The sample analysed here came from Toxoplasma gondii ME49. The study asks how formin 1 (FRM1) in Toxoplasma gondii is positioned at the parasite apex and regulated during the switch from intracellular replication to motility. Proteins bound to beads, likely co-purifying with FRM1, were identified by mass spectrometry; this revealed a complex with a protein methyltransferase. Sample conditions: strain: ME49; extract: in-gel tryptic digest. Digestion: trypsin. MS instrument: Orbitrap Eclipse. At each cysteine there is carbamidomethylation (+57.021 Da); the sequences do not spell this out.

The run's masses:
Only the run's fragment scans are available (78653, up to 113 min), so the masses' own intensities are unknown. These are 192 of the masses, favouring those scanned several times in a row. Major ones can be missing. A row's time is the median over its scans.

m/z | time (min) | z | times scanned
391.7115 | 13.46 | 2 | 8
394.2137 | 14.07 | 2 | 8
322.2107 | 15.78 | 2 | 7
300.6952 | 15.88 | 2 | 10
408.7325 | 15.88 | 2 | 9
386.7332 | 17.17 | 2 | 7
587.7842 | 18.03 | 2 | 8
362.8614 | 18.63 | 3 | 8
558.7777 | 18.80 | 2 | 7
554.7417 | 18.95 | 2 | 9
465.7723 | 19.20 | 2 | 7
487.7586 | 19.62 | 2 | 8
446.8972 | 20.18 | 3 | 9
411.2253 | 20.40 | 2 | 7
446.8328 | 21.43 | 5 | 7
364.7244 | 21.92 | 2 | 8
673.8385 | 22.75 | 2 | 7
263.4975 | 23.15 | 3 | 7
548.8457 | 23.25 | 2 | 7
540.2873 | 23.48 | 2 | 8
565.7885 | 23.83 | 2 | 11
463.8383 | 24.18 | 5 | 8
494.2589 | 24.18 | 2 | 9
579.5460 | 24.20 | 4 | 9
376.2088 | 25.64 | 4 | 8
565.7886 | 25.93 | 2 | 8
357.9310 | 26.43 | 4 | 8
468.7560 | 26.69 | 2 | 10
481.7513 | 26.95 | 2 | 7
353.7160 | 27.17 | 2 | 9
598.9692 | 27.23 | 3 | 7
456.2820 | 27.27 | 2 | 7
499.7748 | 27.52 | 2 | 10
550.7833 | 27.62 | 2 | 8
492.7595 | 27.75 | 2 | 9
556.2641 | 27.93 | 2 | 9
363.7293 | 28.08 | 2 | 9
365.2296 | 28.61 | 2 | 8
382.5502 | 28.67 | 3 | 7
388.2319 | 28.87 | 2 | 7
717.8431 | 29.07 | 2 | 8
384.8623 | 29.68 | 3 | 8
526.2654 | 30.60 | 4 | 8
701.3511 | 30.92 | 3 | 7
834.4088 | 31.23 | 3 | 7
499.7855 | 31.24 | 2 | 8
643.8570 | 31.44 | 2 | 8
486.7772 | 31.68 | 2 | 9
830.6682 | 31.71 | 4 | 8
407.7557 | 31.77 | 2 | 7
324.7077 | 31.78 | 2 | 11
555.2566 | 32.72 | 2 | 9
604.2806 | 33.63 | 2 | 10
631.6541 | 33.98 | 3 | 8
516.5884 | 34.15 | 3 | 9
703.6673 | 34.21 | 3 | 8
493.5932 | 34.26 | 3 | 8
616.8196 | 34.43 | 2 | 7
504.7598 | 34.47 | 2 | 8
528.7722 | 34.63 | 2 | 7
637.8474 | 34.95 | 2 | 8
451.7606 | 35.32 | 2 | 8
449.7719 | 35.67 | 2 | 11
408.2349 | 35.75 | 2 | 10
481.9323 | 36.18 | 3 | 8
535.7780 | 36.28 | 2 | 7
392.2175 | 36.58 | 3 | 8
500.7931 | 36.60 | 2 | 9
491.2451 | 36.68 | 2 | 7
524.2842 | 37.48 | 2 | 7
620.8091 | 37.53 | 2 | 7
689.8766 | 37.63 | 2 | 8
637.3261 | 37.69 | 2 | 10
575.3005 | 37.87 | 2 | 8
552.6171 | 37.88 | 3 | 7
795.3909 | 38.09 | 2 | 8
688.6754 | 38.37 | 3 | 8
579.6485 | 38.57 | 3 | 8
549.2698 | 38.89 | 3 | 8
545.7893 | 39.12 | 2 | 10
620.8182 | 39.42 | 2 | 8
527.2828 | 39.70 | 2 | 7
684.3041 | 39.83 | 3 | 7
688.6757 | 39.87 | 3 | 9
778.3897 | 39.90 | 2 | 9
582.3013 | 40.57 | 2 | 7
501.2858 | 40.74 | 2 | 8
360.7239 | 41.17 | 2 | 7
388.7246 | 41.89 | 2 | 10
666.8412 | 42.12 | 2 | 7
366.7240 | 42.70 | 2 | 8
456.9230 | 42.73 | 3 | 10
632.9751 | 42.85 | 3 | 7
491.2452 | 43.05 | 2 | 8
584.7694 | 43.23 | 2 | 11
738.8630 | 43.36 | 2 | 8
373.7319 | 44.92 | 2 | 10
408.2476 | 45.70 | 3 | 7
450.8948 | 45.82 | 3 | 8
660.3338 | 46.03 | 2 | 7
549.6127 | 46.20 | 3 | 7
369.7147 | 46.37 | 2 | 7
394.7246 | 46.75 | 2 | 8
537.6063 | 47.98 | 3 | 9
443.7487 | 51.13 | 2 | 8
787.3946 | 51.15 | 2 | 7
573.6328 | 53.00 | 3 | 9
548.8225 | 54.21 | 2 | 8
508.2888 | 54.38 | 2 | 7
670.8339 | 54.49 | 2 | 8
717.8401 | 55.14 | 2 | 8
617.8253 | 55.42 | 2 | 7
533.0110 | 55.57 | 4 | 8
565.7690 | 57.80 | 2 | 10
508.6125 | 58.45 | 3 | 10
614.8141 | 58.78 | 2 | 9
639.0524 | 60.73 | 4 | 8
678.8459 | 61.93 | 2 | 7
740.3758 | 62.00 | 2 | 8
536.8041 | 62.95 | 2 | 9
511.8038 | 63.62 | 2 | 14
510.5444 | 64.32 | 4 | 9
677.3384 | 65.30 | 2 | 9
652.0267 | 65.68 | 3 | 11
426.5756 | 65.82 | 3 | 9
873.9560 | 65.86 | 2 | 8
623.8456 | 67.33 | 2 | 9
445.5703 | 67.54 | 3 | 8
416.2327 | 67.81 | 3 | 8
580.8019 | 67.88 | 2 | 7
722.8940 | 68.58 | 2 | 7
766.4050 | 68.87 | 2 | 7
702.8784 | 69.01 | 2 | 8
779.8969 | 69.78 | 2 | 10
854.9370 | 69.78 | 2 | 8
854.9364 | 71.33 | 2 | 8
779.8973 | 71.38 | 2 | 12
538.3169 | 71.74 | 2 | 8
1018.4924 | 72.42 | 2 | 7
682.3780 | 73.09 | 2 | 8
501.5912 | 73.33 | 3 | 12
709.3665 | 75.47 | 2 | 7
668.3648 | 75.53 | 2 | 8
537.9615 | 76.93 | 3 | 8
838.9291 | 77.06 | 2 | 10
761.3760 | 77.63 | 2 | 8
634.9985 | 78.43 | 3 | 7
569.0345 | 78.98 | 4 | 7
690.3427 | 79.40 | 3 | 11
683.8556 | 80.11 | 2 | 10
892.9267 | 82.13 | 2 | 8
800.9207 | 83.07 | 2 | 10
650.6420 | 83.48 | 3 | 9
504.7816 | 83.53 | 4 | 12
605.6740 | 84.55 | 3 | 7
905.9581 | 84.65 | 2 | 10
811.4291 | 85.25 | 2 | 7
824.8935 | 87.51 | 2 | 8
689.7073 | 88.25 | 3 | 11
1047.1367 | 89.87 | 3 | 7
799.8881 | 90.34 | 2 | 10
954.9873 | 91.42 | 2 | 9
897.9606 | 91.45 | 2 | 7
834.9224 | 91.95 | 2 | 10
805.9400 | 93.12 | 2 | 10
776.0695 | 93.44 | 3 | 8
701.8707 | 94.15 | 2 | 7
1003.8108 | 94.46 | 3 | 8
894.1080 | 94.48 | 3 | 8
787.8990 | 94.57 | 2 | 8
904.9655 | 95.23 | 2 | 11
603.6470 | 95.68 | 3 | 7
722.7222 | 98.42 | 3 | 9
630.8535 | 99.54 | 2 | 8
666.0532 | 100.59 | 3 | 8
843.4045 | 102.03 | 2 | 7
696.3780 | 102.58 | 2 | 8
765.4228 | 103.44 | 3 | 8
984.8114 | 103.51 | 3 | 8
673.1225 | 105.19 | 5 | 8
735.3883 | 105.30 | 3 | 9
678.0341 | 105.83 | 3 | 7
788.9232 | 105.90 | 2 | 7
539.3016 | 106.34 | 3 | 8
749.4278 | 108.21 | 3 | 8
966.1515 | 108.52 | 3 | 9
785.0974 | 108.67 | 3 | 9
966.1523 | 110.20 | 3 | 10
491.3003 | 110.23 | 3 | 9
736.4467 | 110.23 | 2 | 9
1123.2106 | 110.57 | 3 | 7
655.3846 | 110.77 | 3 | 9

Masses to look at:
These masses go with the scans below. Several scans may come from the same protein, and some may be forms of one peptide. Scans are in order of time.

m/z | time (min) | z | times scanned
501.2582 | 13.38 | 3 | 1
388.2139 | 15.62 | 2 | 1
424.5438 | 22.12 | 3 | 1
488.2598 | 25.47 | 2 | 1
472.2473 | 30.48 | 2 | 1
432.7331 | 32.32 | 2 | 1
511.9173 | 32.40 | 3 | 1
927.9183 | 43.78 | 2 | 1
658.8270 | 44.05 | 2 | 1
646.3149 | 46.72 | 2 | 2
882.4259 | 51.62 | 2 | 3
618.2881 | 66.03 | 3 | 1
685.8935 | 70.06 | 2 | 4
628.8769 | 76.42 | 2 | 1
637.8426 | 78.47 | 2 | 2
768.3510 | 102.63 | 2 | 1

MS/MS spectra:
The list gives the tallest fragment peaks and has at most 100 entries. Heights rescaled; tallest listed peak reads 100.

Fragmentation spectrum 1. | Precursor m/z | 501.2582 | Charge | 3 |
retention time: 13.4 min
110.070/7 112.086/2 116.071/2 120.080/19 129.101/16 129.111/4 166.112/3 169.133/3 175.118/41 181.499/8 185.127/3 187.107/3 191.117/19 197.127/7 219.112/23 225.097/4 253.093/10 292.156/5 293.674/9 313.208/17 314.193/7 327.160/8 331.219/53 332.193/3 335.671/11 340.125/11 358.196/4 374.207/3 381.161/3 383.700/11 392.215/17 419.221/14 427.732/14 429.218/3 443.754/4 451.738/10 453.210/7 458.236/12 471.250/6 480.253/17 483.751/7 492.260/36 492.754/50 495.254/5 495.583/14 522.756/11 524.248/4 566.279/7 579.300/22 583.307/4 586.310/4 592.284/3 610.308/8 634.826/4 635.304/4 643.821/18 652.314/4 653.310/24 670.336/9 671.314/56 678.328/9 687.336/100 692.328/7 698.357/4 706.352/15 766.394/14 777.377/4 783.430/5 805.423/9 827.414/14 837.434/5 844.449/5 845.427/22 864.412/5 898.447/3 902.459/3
Fragment assignments: 175.118 = y(1)+, 293.674 = y(5)++, 358.196 = y(6)++, 458.236 = y(8)++, 522.756 = y(9)++, 579.300 = y(10)++, 643.821 = y(11)++, 687.336 = y(12)++, 698.357 = y(6)-NH3+, 635.304 = y(11)-NH3++, 678.328 = y(12)-H2O++, 495.254 = p-H2O+++, 495.583 = p-NH3+++, 112.086 = immonium R-NH3
First choice: KSELEAEESRPAR
Assignment confidence: 99%
Also possible: nothing close
Protein: Adaptin c-terminal domain-containing protein (TGME49_272600, S8F1V8)
Likely co-fragmented peptide: FALSHDRR, charge 2, m/z 501.27; its peaks: 219.112 = b(2)+, 331.219 = y(2)+, 583.307 = y(4)+, 670.336 = y(5)+, 671.314 = b(6)+, 827.414 = b(7)+

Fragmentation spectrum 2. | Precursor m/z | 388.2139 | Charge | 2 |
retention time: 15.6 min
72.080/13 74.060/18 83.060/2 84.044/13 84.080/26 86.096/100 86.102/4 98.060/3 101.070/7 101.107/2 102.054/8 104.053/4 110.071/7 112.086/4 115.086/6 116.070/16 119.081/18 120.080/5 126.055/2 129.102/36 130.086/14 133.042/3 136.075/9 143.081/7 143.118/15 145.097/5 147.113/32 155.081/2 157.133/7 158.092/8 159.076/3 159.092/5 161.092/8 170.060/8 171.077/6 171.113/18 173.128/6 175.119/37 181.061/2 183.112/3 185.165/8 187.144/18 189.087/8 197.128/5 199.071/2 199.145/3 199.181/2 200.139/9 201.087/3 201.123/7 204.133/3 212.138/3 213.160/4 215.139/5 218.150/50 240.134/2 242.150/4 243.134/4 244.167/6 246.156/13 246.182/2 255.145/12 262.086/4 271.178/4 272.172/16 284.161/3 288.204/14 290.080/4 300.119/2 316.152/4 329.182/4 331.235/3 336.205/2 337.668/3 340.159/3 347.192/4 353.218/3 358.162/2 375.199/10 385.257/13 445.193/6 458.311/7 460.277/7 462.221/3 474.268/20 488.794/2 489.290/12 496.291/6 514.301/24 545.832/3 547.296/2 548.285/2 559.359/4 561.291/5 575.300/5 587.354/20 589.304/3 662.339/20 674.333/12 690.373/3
Fragment assignments: 147.113 = y(1)+, 218.150 = y(2)+, 347.192 = y(3)+, 460.277 = y(4)+, 575.300 = y(5)+, 662.339 = y(6)+, 201.123 = b(2)+, 316.152 = b(3)+, 129.102 = y(1)-H2O+, 130.086 = y(1)-NH3+, 200.139 = y(2)-H2O+, 329.182 = y(3)-H2O+, 183.112 = b(2)-H2O+, 173.128 = a(2)+, 358.162 = DLE internal, 445.193 = SDLE internal, 84.044 = immonium E-H2O, 84.080 = immonium K-NH3, 86.096 = immonium L/I, 101.107 = immonium K, 102.054 = immonium E
First choice: ISDLEAK
Assignment confidence: 99%
Also possible: nothing close
Protein: Adaptin c-terminal domain-containing protein (TGME49_272600, S8F1V8)

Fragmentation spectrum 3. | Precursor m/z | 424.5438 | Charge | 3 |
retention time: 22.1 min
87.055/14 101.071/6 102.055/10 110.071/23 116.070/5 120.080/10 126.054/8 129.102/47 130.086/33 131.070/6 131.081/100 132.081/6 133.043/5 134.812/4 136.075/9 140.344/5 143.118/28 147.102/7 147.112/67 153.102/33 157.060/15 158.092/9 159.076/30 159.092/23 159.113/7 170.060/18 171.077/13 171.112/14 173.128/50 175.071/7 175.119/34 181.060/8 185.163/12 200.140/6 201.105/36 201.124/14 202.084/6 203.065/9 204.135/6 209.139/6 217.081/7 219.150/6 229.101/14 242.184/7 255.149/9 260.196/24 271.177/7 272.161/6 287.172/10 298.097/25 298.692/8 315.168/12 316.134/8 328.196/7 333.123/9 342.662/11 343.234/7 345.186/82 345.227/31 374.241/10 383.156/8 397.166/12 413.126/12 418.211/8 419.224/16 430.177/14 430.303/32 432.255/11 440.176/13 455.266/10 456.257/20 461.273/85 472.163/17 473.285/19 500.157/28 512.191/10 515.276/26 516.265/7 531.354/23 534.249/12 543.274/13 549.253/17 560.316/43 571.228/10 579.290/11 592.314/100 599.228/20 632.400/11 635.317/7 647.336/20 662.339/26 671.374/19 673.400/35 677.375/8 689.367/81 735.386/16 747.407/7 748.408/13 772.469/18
Fragment assignments: 175.119 = y(1)+, 345.227 = y(3)+, 473.285 = y(4)+, 560.316 = y(5)+, 673.400 = y(6)+, 772.469 = y(7)+, 455.266 = y(8)++, 203.065 = b(2)+, 500.157 = b(4)+, 599.228 = b(5)+, 549.253 = b(10)++, 158.092 = y(1)-NH3+, 271.177 = y(2)-NH3+, 328.196 = y(3)-NH3+, 456.257 = y(4)-NH3+, 175.071 = a(2)+, 472.163 = a(4)+, 571.228 = a(5)+, 101.071 = immonium Q, 110.071 = immonium H, 133.043 = immonium C(cam)
First choice: SDCHVLSQGIR
Assignment confidence: 99%
Also possible: nothing close
Protein: Adaptin c-terminal domain-containing protein (TGME49_272600, S8F1V8)
Likely co-fragmented peptide: SAPMSGGIK, charge 2, m/z 424.22; its peaks: 147.112 = y(1)+, 159.076 = b(2)+, 260.196 = y(2)+, 374.241 = y(4)+, 461.273 = y(5)+, 592.314 = y(6)+, 689.367 = y(7)+

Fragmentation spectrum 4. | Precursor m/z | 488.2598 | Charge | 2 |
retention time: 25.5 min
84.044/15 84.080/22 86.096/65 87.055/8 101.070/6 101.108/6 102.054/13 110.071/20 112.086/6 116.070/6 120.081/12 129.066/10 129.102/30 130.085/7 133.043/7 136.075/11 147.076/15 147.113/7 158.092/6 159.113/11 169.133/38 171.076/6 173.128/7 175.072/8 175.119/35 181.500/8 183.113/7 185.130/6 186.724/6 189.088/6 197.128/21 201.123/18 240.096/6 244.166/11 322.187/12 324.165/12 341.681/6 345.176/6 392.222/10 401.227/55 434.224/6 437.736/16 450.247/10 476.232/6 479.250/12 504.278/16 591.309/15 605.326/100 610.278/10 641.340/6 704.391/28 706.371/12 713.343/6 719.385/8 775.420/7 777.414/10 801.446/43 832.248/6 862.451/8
Fragment assignments: 175.119 = y(1)+, 504.278 = y(4)+, 605.326 = y(5)+, 704.391 = y(6)+, 801.446 = y(7)+, 401.227 = y(7)++, 175.072 = b(2)+, 158.092 = y(1)-NH3+, 392.222 = y(7)-H2O++, 147.076 = a(2)+, 479.250 = p-H2O++, 169.133 = PV-CO internal, 171.076 = TS-H2O internal, 173.128 = VT-CO internal, 183.113 = VT-H2O internal, 189.088 = TS internal, 197.128 = PV internal, 201.123 = VT internal, 84.044 = immonium E-H2O, 86.096 = immonium L/I, 102.054 = immonium E, 112.086 = immonium R-NH3
First choice: SSPVTSLER
Assignment confidence: 99%
Also possible: nothing close
Protein: Adaptin c-terminal domain-containing protein (TGME49_272600, S8F1V8)

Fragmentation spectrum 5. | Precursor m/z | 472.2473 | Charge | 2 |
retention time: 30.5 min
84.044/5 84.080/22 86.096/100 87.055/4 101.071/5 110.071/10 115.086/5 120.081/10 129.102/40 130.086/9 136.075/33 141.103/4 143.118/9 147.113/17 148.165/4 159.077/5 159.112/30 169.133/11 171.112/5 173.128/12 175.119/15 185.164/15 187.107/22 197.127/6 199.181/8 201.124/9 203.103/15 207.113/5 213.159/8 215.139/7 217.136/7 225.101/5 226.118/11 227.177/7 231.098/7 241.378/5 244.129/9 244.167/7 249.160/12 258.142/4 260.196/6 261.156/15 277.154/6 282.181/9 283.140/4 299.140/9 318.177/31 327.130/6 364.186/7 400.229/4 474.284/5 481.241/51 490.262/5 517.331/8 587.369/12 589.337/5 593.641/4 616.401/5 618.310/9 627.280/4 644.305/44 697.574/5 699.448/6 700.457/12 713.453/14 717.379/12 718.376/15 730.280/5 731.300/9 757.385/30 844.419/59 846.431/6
Fragment assignments: 147.113 = y(1)+, 261.156 = y(2)+, 318.177 = y(3)+, 481.241 = y(4)+, 644.305 = y(5)+, 757.385 = y(6)+, 844.419 = y(7)+, 187.107 = b(2)+, 129.102 = y(1)-H2O+, 130.086 = y(1)-NH3+, 244.129 = y(2)-NH3+, 627.280 = y(5)-NH3+, 282.181 = b(3)-H2O+, 159.112 = a(2)+, 173.128 = SL-CO internal, 201.124 = SL internal, 249.160 = LY-CO internal, 277.154 = LY internal, 364.186 = SLY internal, 84.080 = immonium K-NH3, 86.096 = immonium L/I, 87.055 = immonium N, 136.075 = immonium Y
First choice: VSLYYGNK
Assignment confidence: 99%
Also possible: nothing close
Protein: Adaptin c-terminal domain-containing protein (TGME49_272600, S8F1V8)

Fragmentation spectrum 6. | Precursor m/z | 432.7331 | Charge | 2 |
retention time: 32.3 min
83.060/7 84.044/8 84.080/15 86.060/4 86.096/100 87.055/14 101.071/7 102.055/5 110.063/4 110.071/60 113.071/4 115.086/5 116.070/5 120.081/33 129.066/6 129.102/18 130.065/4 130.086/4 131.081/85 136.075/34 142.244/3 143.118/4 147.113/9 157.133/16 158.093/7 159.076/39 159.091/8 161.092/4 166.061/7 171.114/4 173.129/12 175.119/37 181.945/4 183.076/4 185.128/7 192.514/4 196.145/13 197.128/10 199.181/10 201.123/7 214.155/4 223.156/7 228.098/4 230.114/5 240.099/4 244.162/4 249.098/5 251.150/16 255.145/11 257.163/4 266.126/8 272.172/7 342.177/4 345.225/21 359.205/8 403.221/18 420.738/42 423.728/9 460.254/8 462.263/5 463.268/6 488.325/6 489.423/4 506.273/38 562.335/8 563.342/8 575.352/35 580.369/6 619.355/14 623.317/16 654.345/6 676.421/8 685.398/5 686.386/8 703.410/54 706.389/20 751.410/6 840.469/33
Fragment assignments: 175.119 = y(1)+, 272.172 = y(2)+, 359.205 = y(3)+, 506.273 = y(4)+, 619.355 = y(5)+, 706.389 = y(6)+, 159.076 = b(2)+, 158.093 = y(1)-NH3+, 255.145 = y(2)-NH3+, 342.177 = y(3)-NH3+, 228.098 = b(3)-H2O+, 131.081 = a(2)+, 423.728 = p-H2O++, 86.096 = immonium L/I, 120.081 = immonium F
First choice: ASSLFSPR
Assignment confidence: 99%
Also possible: nothing close
Protein: Adaptin c-terminal domain-containing protein (TGME49_272600, S8F1V8)
Likely co-fragmented peptide: SAALIHQSTLVR, charge 3, m/z 432.59; its peaks: 230.114 = b(3)+, 575.352 = y(5)+, 703.410 = y(6)+, 840.469 = y(7)+

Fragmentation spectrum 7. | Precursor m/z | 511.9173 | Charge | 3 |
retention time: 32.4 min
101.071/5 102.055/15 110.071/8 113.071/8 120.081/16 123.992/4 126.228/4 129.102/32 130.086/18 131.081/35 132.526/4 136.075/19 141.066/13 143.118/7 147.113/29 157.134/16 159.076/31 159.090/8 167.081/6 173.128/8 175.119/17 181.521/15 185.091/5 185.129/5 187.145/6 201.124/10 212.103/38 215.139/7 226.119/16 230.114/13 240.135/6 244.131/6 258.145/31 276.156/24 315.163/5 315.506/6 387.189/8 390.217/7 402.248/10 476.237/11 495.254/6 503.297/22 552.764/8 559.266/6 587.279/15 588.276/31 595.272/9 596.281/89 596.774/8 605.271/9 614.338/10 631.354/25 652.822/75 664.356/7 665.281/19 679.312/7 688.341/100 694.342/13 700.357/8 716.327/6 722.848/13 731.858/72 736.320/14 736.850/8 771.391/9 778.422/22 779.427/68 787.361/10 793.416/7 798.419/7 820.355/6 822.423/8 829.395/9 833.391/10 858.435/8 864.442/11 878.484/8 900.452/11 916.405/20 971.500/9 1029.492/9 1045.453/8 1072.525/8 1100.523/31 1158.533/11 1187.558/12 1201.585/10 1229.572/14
Fragment assignments: 147.113 = y(1)+, 276.156 = y(2)+, 476.237 = y(4)+, 833.391 = y(7)+, 495.254 = y(8)++, 552.764 = y(9)++, 596.281 = y(10)++, 652.822 = y(11)++, 688.341 = y(12)++, 731.858 = y(13)++, 159.076 = b(2)+, 230.114 = b(3)+, 129.102 = y(1)-H2O+, 130.086 = y(1)-NH3+, 258.145 = y(2)-H2O+, 387.189 = y(3)-H2O+, 722.848 = y(13)-H2O++, 141.066 = b(2)-H2O+, 212.103 = b(3)-H2O+, 131.081 = a(2)+, 157.134 = AL-CO internal, 173.128 = LS-CO internal, 185.129 = AL internal, 201.124 = LS internal, 102.055 = immonium E
First choice: ASALSDRLDEAEEK
Assignment confidence: 99%
Also possible: nothing close
Protein: Adaptin c-terminal domain-containing protein (TGME49_272600, S8F1V8)
Likely co-fragmented peptide: GSVFQTGVAR, charge 2, m/z 511.28; its peaks: 175.119 = y(1)+, 244.131 = b(3)+, 402.248 = y(4)+, 503.297 = y(5)+, 631.354 = y(6)+, 778.422 = y(7)+

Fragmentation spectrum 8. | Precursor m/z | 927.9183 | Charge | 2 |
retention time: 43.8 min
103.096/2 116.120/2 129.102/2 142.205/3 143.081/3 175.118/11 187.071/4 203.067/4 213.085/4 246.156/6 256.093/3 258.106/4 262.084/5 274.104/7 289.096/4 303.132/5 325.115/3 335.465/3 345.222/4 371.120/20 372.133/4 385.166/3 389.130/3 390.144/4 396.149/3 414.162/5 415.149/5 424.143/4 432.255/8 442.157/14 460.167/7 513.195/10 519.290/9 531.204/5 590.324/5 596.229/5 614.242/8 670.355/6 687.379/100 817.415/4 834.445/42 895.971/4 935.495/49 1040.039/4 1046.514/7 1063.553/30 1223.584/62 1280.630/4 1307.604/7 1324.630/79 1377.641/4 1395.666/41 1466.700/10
Fragment assignments: 175.118 = y(1)+, 246.156 = y(2)+, 345.222 = y(3)+, 432.255 = y(4)+, 519.290 = y(5)+, 590.324 = y(6)+, 687.379 = y(7)+, 834.445 = y(8)+, 935.495 = y(9)+, 1063.553 = y(10)+, 1223.584 = y(11)+, 1324.630 = y(12)+, 1395.666 = y(13)+, 1466.700 = y(14)+, 187.071 = b(2)+, 274.104 = b(3)+, 389.130 = b(4)+, 460.167 = b(5)+, 531.204 = b(6)+, 670.355 = y(7)-NH3+, 817.415 = y(8)-NH3+, 1307.604 = y(12)-NH3+, 256.093 = b(3)-H2O+, 371.120 = b(4)-H2O+, 442.157 = b(5)-H2O+, 513.195 = b(6)-H2O+, 614.242 = b(7)-H2O+, 143.081 = AA internal, 203.067 = SD internal, 258.106 = DAA internal, 262.084 = TC internal, 289.096 = CQ internal, 372.133 = TCQ-H2O internal, 390.144 = TCQ internal
First choice: EGSDAATCQTFPASSVAR
Assignment confidence: 99%
Also possible: nothing close
Protein: Adaptin c-terminal domain-containing protein (TGME49_272600, S8F1V8)

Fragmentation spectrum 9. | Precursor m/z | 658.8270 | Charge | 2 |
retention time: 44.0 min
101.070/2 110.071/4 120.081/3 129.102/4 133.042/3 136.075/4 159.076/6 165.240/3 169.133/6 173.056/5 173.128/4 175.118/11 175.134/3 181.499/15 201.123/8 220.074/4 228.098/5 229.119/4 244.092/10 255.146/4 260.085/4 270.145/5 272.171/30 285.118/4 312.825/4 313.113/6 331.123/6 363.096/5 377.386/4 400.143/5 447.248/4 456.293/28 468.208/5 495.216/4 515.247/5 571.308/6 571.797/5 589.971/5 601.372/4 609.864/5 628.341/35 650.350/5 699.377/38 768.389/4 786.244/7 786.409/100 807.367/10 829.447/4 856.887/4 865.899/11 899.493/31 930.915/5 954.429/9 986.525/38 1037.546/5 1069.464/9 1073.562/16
Fragment assignments: 175.118 = y(1)+, 272.171 = y(2)+, 456.293 = y(4)+, 628.341 = y(6)+, 699.377 = y(7)+, 786.409 = y(8)+, 899.493 = y(9)+, 986.525 = y(10)+, 1073.562 = y(11)+, 173.056 = b(2)+, 244.092 = b(3)+, 331.123 = b(4)+, 255.146 = y(2)-NH3+, 313.113 = b(4)-H2O+, 400.143 = b(5)-H2O+, 159.076 = AS internal, 173.128 = SL-CO internal, 201.123 = SL internal
First choice: GDASSLSAGDAIPR
Assignment confidence: 99%
Also possible: nothing close
Protein: Adaptin c-terminal domain-containing protein (TGME49_272600, S8F1V8)

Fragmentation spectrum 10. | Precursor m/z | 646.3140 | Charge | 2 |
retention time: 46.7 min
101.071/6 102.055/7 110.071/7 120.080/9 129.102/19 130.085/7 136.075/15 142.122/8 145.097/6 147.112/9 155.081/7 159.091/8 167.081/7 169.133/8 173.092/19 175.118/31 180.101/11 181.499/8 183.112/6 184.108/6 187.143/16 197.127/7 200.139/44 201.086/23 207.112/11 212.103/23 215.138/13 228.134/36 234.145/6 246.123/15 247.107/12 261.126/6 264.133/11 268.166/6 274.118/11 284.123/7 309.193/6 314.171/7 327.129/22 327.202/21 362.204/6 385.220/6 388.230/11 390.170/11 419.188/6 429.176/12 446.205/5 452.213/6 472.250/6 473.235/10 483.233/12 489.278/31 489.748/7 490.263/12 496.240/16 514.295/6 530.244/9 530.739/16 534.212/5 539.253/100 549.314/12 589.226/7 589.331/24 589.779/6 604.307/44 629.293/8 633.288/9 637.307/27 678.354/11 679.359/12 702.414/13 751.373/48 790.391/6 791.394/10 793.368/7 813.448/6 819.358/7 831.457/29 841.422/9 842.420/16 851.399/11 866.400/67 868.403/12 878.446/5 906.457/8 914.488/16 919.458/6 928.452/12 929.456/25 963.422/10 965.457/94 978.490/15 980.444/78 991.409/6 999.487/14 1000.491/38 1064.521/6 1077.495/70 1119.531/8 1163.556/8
Fragment assignments: 175.118 = y(1)+, 388.230 = y(4)+, 489.278 = y(5)+, 604.307 = y(6)+, 751.373 = y(7)+, 866.400 = y(8)+, 980.444 = y(9)+, 1077.495 = y(10)+, 539.253 = y(10)++, 589.779 = y(11)++, 215.138 = b(2)+, 472.250 = y(5)-NH3+, 963.422 = y(9)-NH3+, 530.244 = y(10)-H2O++, 530.739 = y(10)-NH3++, 197.127 = b(2)-H2O+, 187.143 = a(2)+, 637.307 = p-H2O++, 327.129 = PND internal, 589.226 = PNDFD internal, 120.080 = immonium F
First choice: LTPNDFDTAAAR
Assignment confidence: 90%
Also possible: nothing close
Protein: Adaptin c-terminal domain-containing protein (TGME49_272600, S8F1V8)
Likely co-fragmented peptide: AEIM(ox)EIVQQSK, charge 2, m/z 646.33; its peaks: 147.112 = y(1)+, 201.086 = b(2)+, 234.145 = y(2)+, 314.171 = b(3)+, 362.204 = y(3)+, 490.263 = y(4)+, 589.331 = y(5)+, 702.414 = y(6)+, 831.457 = y(7)+, 978.490 = y(8)+

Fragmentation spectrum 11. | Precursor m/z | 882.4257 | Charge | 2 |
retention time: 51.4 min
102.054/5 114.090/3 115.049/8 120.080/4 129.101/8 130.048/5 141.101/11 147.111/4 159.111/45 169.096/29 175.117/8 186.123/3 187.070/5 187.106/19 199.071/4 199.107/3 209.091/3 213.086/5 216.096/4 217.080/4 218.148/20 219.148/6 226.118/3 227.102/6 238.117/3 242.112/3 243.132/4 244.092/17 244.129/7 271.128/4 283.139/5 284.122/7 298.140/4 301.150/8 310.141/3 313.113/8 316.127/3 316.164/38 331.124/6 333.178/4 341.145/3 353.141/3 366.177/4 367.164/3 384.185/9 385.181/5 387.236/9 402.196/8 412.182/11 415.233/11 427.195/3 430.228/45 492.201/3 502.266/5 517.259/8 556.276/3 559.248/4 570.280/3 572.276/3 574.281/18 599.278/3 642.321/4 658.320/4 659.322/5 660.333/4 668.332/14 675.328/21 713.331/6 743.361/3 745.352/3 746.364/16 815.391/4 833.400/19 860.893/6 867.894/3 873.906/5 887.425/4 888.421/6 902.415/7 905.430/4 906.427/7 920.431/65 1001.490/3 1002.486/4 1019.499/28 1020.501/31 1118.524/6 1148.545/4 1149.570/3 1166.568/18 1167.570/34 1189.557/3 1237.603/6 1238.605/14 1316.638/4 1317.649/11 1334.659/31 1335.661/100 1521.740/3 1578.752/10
Fragment assignments: 147.111 = y(1)+, 218.148 = y(2)+, 333.178 = y(3)+, 430.228 = y(4)+, 517.259 = y(5)+, 574.281 = y(6)+, 675.328 = y(7)+, 746.364 = y(8)+, 833.400 = y(9)+, 920.431 = y(10)+, 1019.499 = y(11)+, 1166.568 = y(12)+, 1237.603 = y(13)+, 1334.659 = y(14)+, 187.106 = b(2)+, 244.129 = b(3)+, 301.150 = b(4)+, 745.352 = b(8)+, 129.101 = y(1)-H2O+, 556.276 = y(6)-H2O+, 815.391 = y(9)-H2O+, 902.415 = y(10)-H2O+, 1001.490 = y(11)-H2O+, 1148.545 = y(12)-H2O+, 1316.638 = y(14)-H2O+, 659.322 = y(14)-NH3++, 169.096 = b(2)-H2O+, 226.118 = b(3)-H2O+, 283.139 = b(4)-H2O+, 412.182 = b(5)-H2O+, 159.111 = a(2)+, 873.906 = p-NH3++, 115.049 = GG internal, 187.070 = GE internal, 199.107 = EP-CO internal, 209.091 = EP-H2O internal, 213.086 = PD internal, 227.102 = EP internal, 242.112 = GSP internal, 244.092 = GGE internal, 284.122 = GEP internal, 298.140 = EPA internal, 316.164 = PAF internal, 341.145 = GGEP internal, 415.233 = PAFV internal, 502.266 = PAFVS internal, 102.054 = immonium E, 120.080 = immonium F, 1020.501 = y(11)+ M+1
First choice: SVGGEPAFVSSATGSPDAK
Assignment confidence: 99%
Also possible: nothing close
Protein: Adaptin c-terminal domain-containing protein (TGME49_272600, S8F1V8)

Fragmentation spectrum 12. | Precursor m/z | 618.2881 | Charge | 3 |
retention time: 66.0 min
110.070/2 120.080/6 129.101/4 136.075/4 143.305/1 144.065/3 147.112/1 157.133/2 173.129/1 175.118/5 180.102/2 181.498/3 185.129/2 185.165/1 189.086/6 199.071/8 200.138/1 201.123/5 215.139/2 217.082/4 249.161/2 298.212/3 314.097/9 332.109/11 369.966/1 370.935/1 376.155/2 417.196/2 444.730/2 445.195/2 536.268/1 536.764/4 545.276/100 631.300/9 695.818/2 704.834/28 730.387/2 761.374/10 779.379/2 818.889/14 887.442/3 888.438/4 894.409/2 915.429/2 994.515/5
Fragment assignments: 175.118 = y(1)+, 545.276 = y(9)++, 631.300 = y(11)++, 704.834 = y(12)++, 761.374 = y(13)++, 818.889 = y(14)++, 217.082 = b(2)+, 332.109 = b(3)+, 445.195 = b(4)+, 536.268 = y(9)-H2O++, 536.764 = y(9)-NH3++, 199.071 = b(2)-H2O+, 314.097 = b(3)-H2O+, 189.086 = a(2)+, 417.196 = a(4)+, 120.080 = immonium F
First choice: DTDLFGDPGREEFQAR
Assignment confidence: 90%
Also possible: nothing close
Protein: Adaptin c-terminal domain-containing protein (TGME49_272600, S8F1V8)

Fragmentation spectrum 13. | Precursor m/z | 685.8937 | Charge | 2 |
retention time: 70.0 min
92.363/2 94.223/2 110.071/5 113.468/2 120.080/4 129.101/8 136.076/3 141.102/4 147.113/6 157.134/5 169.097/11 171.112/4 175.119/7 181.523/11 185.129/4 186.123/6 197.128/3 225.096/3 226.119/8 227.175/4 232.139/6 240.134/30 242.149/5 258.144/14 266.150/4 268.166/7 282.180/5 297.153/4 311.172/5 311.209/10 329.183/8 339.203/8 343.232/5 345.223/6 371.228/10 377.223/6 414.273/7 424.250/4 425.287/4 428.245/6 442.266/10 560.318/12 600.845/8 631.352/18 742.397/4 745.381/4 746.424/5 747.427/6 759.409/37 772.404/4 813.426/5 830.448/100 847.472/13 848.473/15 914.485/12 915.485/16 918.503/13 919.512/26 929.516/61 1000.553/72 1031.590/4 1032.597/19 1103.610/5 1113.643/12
Fragment assignments: 175.119 = y(1)+, 232.139 = y(2)+, 345.223 = y(3)+, 560.318 = y(5)+, 631.352 = y(6)+, 759.409 = y(7)+, 830.448 = y(8)+, 929.516 = y(9)+, 1000.553 = y(10)+, 1113.643 = y(11)+, 258.144 = b(3)+, 371.228 = b(4)+, 442.266 = b(5)+, 813.426 = y(8)-NH3+, 240.134 = b(3)-H2O+, 343.232 = a(4)+, 414.273 = a(5)+, 157.134 = LA-CO internal, 171.112 = AV internal, 185.129 = LA internal, 227.175 = LL internal, 242.149 = QL internal, 311.172 = SQL-H2O internal, 329.183 = SQL internal
First choice: GSLLAVAQASQLGR
Assignment confidence: 99%
Also possible: nothing close
Protein: Adaptin c-terminal domain-containing protein (TGME49_272600, S8F1V8)

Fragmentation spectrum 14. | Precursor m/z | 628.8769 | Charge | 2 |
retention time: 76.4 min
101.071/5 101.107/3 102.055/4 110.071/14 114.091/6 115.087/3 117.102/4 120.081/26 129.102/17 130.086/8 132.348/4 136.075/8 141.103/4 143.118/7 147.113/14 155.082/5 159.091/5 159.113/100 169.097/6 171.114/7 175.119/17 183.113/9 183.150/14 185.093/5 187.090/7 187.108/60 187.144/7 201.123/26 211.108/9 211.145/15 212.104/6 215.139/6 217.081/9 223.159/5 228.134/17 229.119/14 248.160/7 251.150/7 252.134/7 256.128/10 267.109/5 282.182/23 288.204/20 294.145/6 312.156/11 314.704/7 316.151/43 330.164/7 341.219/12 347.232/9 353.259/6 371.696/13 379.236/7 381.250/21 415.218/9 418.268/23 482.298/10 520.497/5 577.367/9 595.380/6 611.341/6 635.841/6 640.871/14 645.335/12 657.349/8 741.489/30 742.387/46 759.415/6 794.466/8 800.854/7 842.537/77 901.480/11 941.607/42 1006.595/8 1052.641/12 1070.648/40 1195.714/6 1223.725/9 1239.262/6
Fragment assignments: 147.113 = y(1)+, 248.160 = y(2)+, 347.232 = y(3)+, 418.268 = y(4)+, 314.704 = y(6)++, 741.489 = y(7)+, 842.537 = y(8)+, 941.607 = y(9)+, 1070.648 = y(10)+, 187.108 = b(2)+, 316.151 = b(3)+, 415.218 = b(4)+, 129.102 = y(1)-H2O+, 130.086 = y(1)-NH3+, 1052.641 = y(10)-H2O+, 169.097 = b(2)-H2O+, 611.341 = b(6)-H2O+, 159.113 = a(2)+, 143.118 = AV-CO internal, 171.114 = AV internal, 183.113 = VT-H2O internal, 183.150 = LP-CO internal, 187.144 = TL-CO internal, 201.123 = VT internal, 211.108 = VE-H2O internal, 211.145 = LP internal, 215.139 = TL internal, 229.119 = VE internal, 282.182 = PIA internal, 312.156 = EVT-H2O internal, 330.164 = EVT internal, 381.250 = PIAV internal, 482.298 = PIAVT internal, 101.107 = immonium K, 102.055 = immonium E
First choice: SVEVTLPIAVTK
Assignment confidence: 99%
Also possible: nothing close
Protein: Adaptin c-terminal domain-containing protein (TGME49_272600, S8F1V8)

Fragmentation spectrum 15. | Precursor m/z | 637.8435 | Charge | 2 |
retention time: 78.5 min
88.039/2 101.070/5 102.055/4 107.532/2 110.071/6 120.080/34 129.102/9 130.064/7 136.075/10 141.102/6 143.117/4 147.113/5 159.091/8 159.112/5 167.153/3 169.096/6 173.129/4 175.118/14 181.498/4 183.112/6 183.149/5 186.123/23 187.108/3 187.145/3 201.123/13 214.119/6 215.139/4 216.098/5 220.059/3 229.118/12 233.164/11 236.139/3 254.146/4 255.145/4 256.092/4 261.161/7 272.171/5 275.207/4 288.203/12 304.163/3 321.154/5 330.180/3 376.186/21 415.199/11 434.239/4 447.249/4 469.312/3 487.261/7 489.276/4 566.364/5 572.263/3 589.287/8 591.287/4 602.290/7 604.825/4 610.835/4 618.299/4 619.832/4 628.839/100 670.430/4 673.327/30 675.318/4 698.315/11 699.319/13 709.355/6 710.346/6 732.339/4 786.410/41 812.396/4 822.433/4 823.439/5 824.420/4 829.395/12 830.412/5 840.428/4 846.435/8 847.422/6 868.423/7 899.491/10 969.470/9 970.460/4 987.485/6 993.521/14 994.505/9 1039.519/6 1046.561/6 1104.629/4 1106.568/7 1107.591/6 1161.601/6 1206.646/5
Fragment assignments: 175.118 = y(1)+, 272.171 = y(2)+, 487.261 = y(4)+, 602.290 = y(5)+, 673.327 = y(6)+, 786.410 = y(7)+, 899.491 = y(8)+, 1046.561 = y(9)+, 229.118 = b(2)+, 376.186 = b(3)+, 255.145 = y(2)-NH3+, 201.123 = a(2)+, 628.839 = p-H2O++, 216.098 = NT internal, 233.164 = FL-CO internal, 261.161 = FL internal, 88.039 = immonium D, 120.080 = immonium F
First choice: LDFLLADNTPR
Assignment confidence: 99%
Also possible: nothing close
Protein: Adaptin c-terminal domain-containing protein (TGME49_272600, S8F1V8)

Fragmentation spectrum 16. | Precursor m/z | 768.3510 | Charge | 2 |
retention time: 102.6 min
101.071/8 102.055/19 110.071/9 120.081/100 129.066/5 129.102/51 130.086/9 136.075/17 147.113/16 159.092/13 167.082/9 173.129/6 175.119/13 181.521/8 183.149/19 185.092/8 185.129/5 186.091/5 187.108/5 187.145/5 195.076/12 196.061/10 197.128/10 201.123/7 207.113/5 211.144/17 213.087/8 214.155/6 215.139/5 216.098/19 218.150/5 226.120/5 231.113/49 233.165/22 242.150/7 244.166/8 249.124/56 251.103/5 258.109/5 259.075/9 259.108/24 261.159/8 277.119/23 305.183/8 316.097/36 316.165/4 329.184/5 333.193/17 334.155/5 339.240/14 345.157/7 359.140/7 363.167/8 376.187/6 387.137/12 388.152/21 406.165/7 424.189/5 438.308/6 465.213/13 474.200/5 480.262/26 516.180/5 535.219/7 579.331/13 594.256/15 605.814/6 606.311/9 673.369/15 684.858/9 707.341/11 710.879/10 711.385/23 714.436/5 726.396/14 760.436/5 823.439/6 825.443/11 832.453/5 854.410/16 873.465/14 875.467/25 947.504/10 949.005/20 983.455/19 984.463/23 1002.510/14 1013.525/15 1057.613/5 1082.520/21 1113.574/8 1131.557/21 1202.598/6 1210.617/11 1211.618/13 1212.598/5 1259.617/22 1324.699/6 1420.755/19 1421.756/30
Fragment assignments: 147.113 = y(1)+, 333.193 = y(2)+, 480.262 = y(3)+, 579.331 = y(4)+, 726.396 = y(5)+, 873.465 = y(6)+, 1002.510 = y(7)+, 1131.557 = y(8)+, 1202.598 = y(9)+, 1259.617 = y(10)+, 129.102 = y(1)-H2O+, 130.086 = y(1)-NH3+, 316.165 = y(2)-NH3+, 213.087 = b(2)-CH4SO+, 259.075 = b(2)-H2O+, 316.097 = b(3)-H2O+, 387.137 = b(4)-H2O+, 516.180 = b(5)-H2O+, 102.055 = a(1)+, 258.109 = GAE internal, 388.152 = EEF-H2O internal, 406.165 = EEF internal, 424.189 = EFF internal, 120.081 = immonium F, 159.092 = immonium W
First choice: EM(ox)GAEEFFVFWK
Assignment confidence: 99%
Also possible: nothing close
Protein: Adaptin c-terminal domain-containing protein (TGME49_272600, S8F1V8)

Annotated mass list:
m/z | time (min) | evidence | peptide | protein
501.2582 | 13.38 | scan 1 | KSELEAEESRPAR | Adaptin c-terminal domain-containing protein (S8F1V8)
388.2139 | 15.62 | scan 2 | ISDLEAK | Adaptin c-terminal domain-containing protein (S8F1V8)
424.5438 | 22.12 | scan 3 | SDCHVLSQGIR | Adaptin c-terminal domain-containing protein (S8F1V8)
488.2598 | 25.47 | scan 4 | SSPVTSLER | Adaptin c-terminal domain-containing protein (S8F1V8)
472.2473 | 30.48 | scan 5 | VSLYYGNK | Adaptin c-terminal domain-containing protein (S8F1V8)
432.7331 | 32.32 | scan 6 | ASSLFSPR | Adaptin c-terminal domain-containing protein (S8F1V8)
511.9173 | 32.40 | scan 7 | ASALSDRLDEAEEK | Adaptin c-terminal domain-containing protein (S8F1V8)
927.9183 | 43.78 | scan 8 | EGSDAATCQTFPASSVAR | Adaptin c-terminal domain-containing protein (S8F1V8)
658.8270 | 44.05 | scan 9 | GDASSLSAGDAIPR | Adaptin c-terminal domain-containing protein (S8F1V8)
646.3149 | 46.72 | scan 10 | LTPNDFDTAAAR | Adaptin c-terminal domain-containing protein (S8F1V8)
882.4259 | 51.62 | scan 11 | SVGGEPAFVSSATGSPDAK | Adaptin c-terminal domain-containing protein (S8F1V8)
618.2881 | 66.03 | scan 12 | DTDLFGDPGREEFQAR | Adaptin c-terminal domain-containing protein (S8F1V8)
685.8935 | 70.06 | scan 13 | GSLLAVAQASQLGR | Adaptin c-terminal domain-containing protein (S8F1V8)
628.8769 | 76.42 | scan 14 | SVEVTLPIAVTK | Adaptin c-terminal domain-containing protein (S8F1V8)
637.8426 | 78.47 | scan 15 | LDFLLADNTPR | Adaptin c-terminal domain-containing protein (S8F1V8)
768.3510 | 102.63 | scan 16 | EM(ox)GAEEFFVFWK | Adaptin c-terminal domain-containing protein (S8F1V8)

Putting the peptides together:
- Scans 1, 2, 3, 4, 5, 6, 7, 8, 9, 10, 11, 12, 13, 14, 15 and 16: 16 peptides of Adaptin c-terminal domain-containing protein (TGME49_272600, S8F1V8). These scans cover residues 386-403, 575-587, 637-655, 691-706, 761-769, 804-817, 850-869, 1172-1192, 1449-1456, 1513-1535, 1541-1552, 1573-1586 and 1642-1652 of its 1672 residues.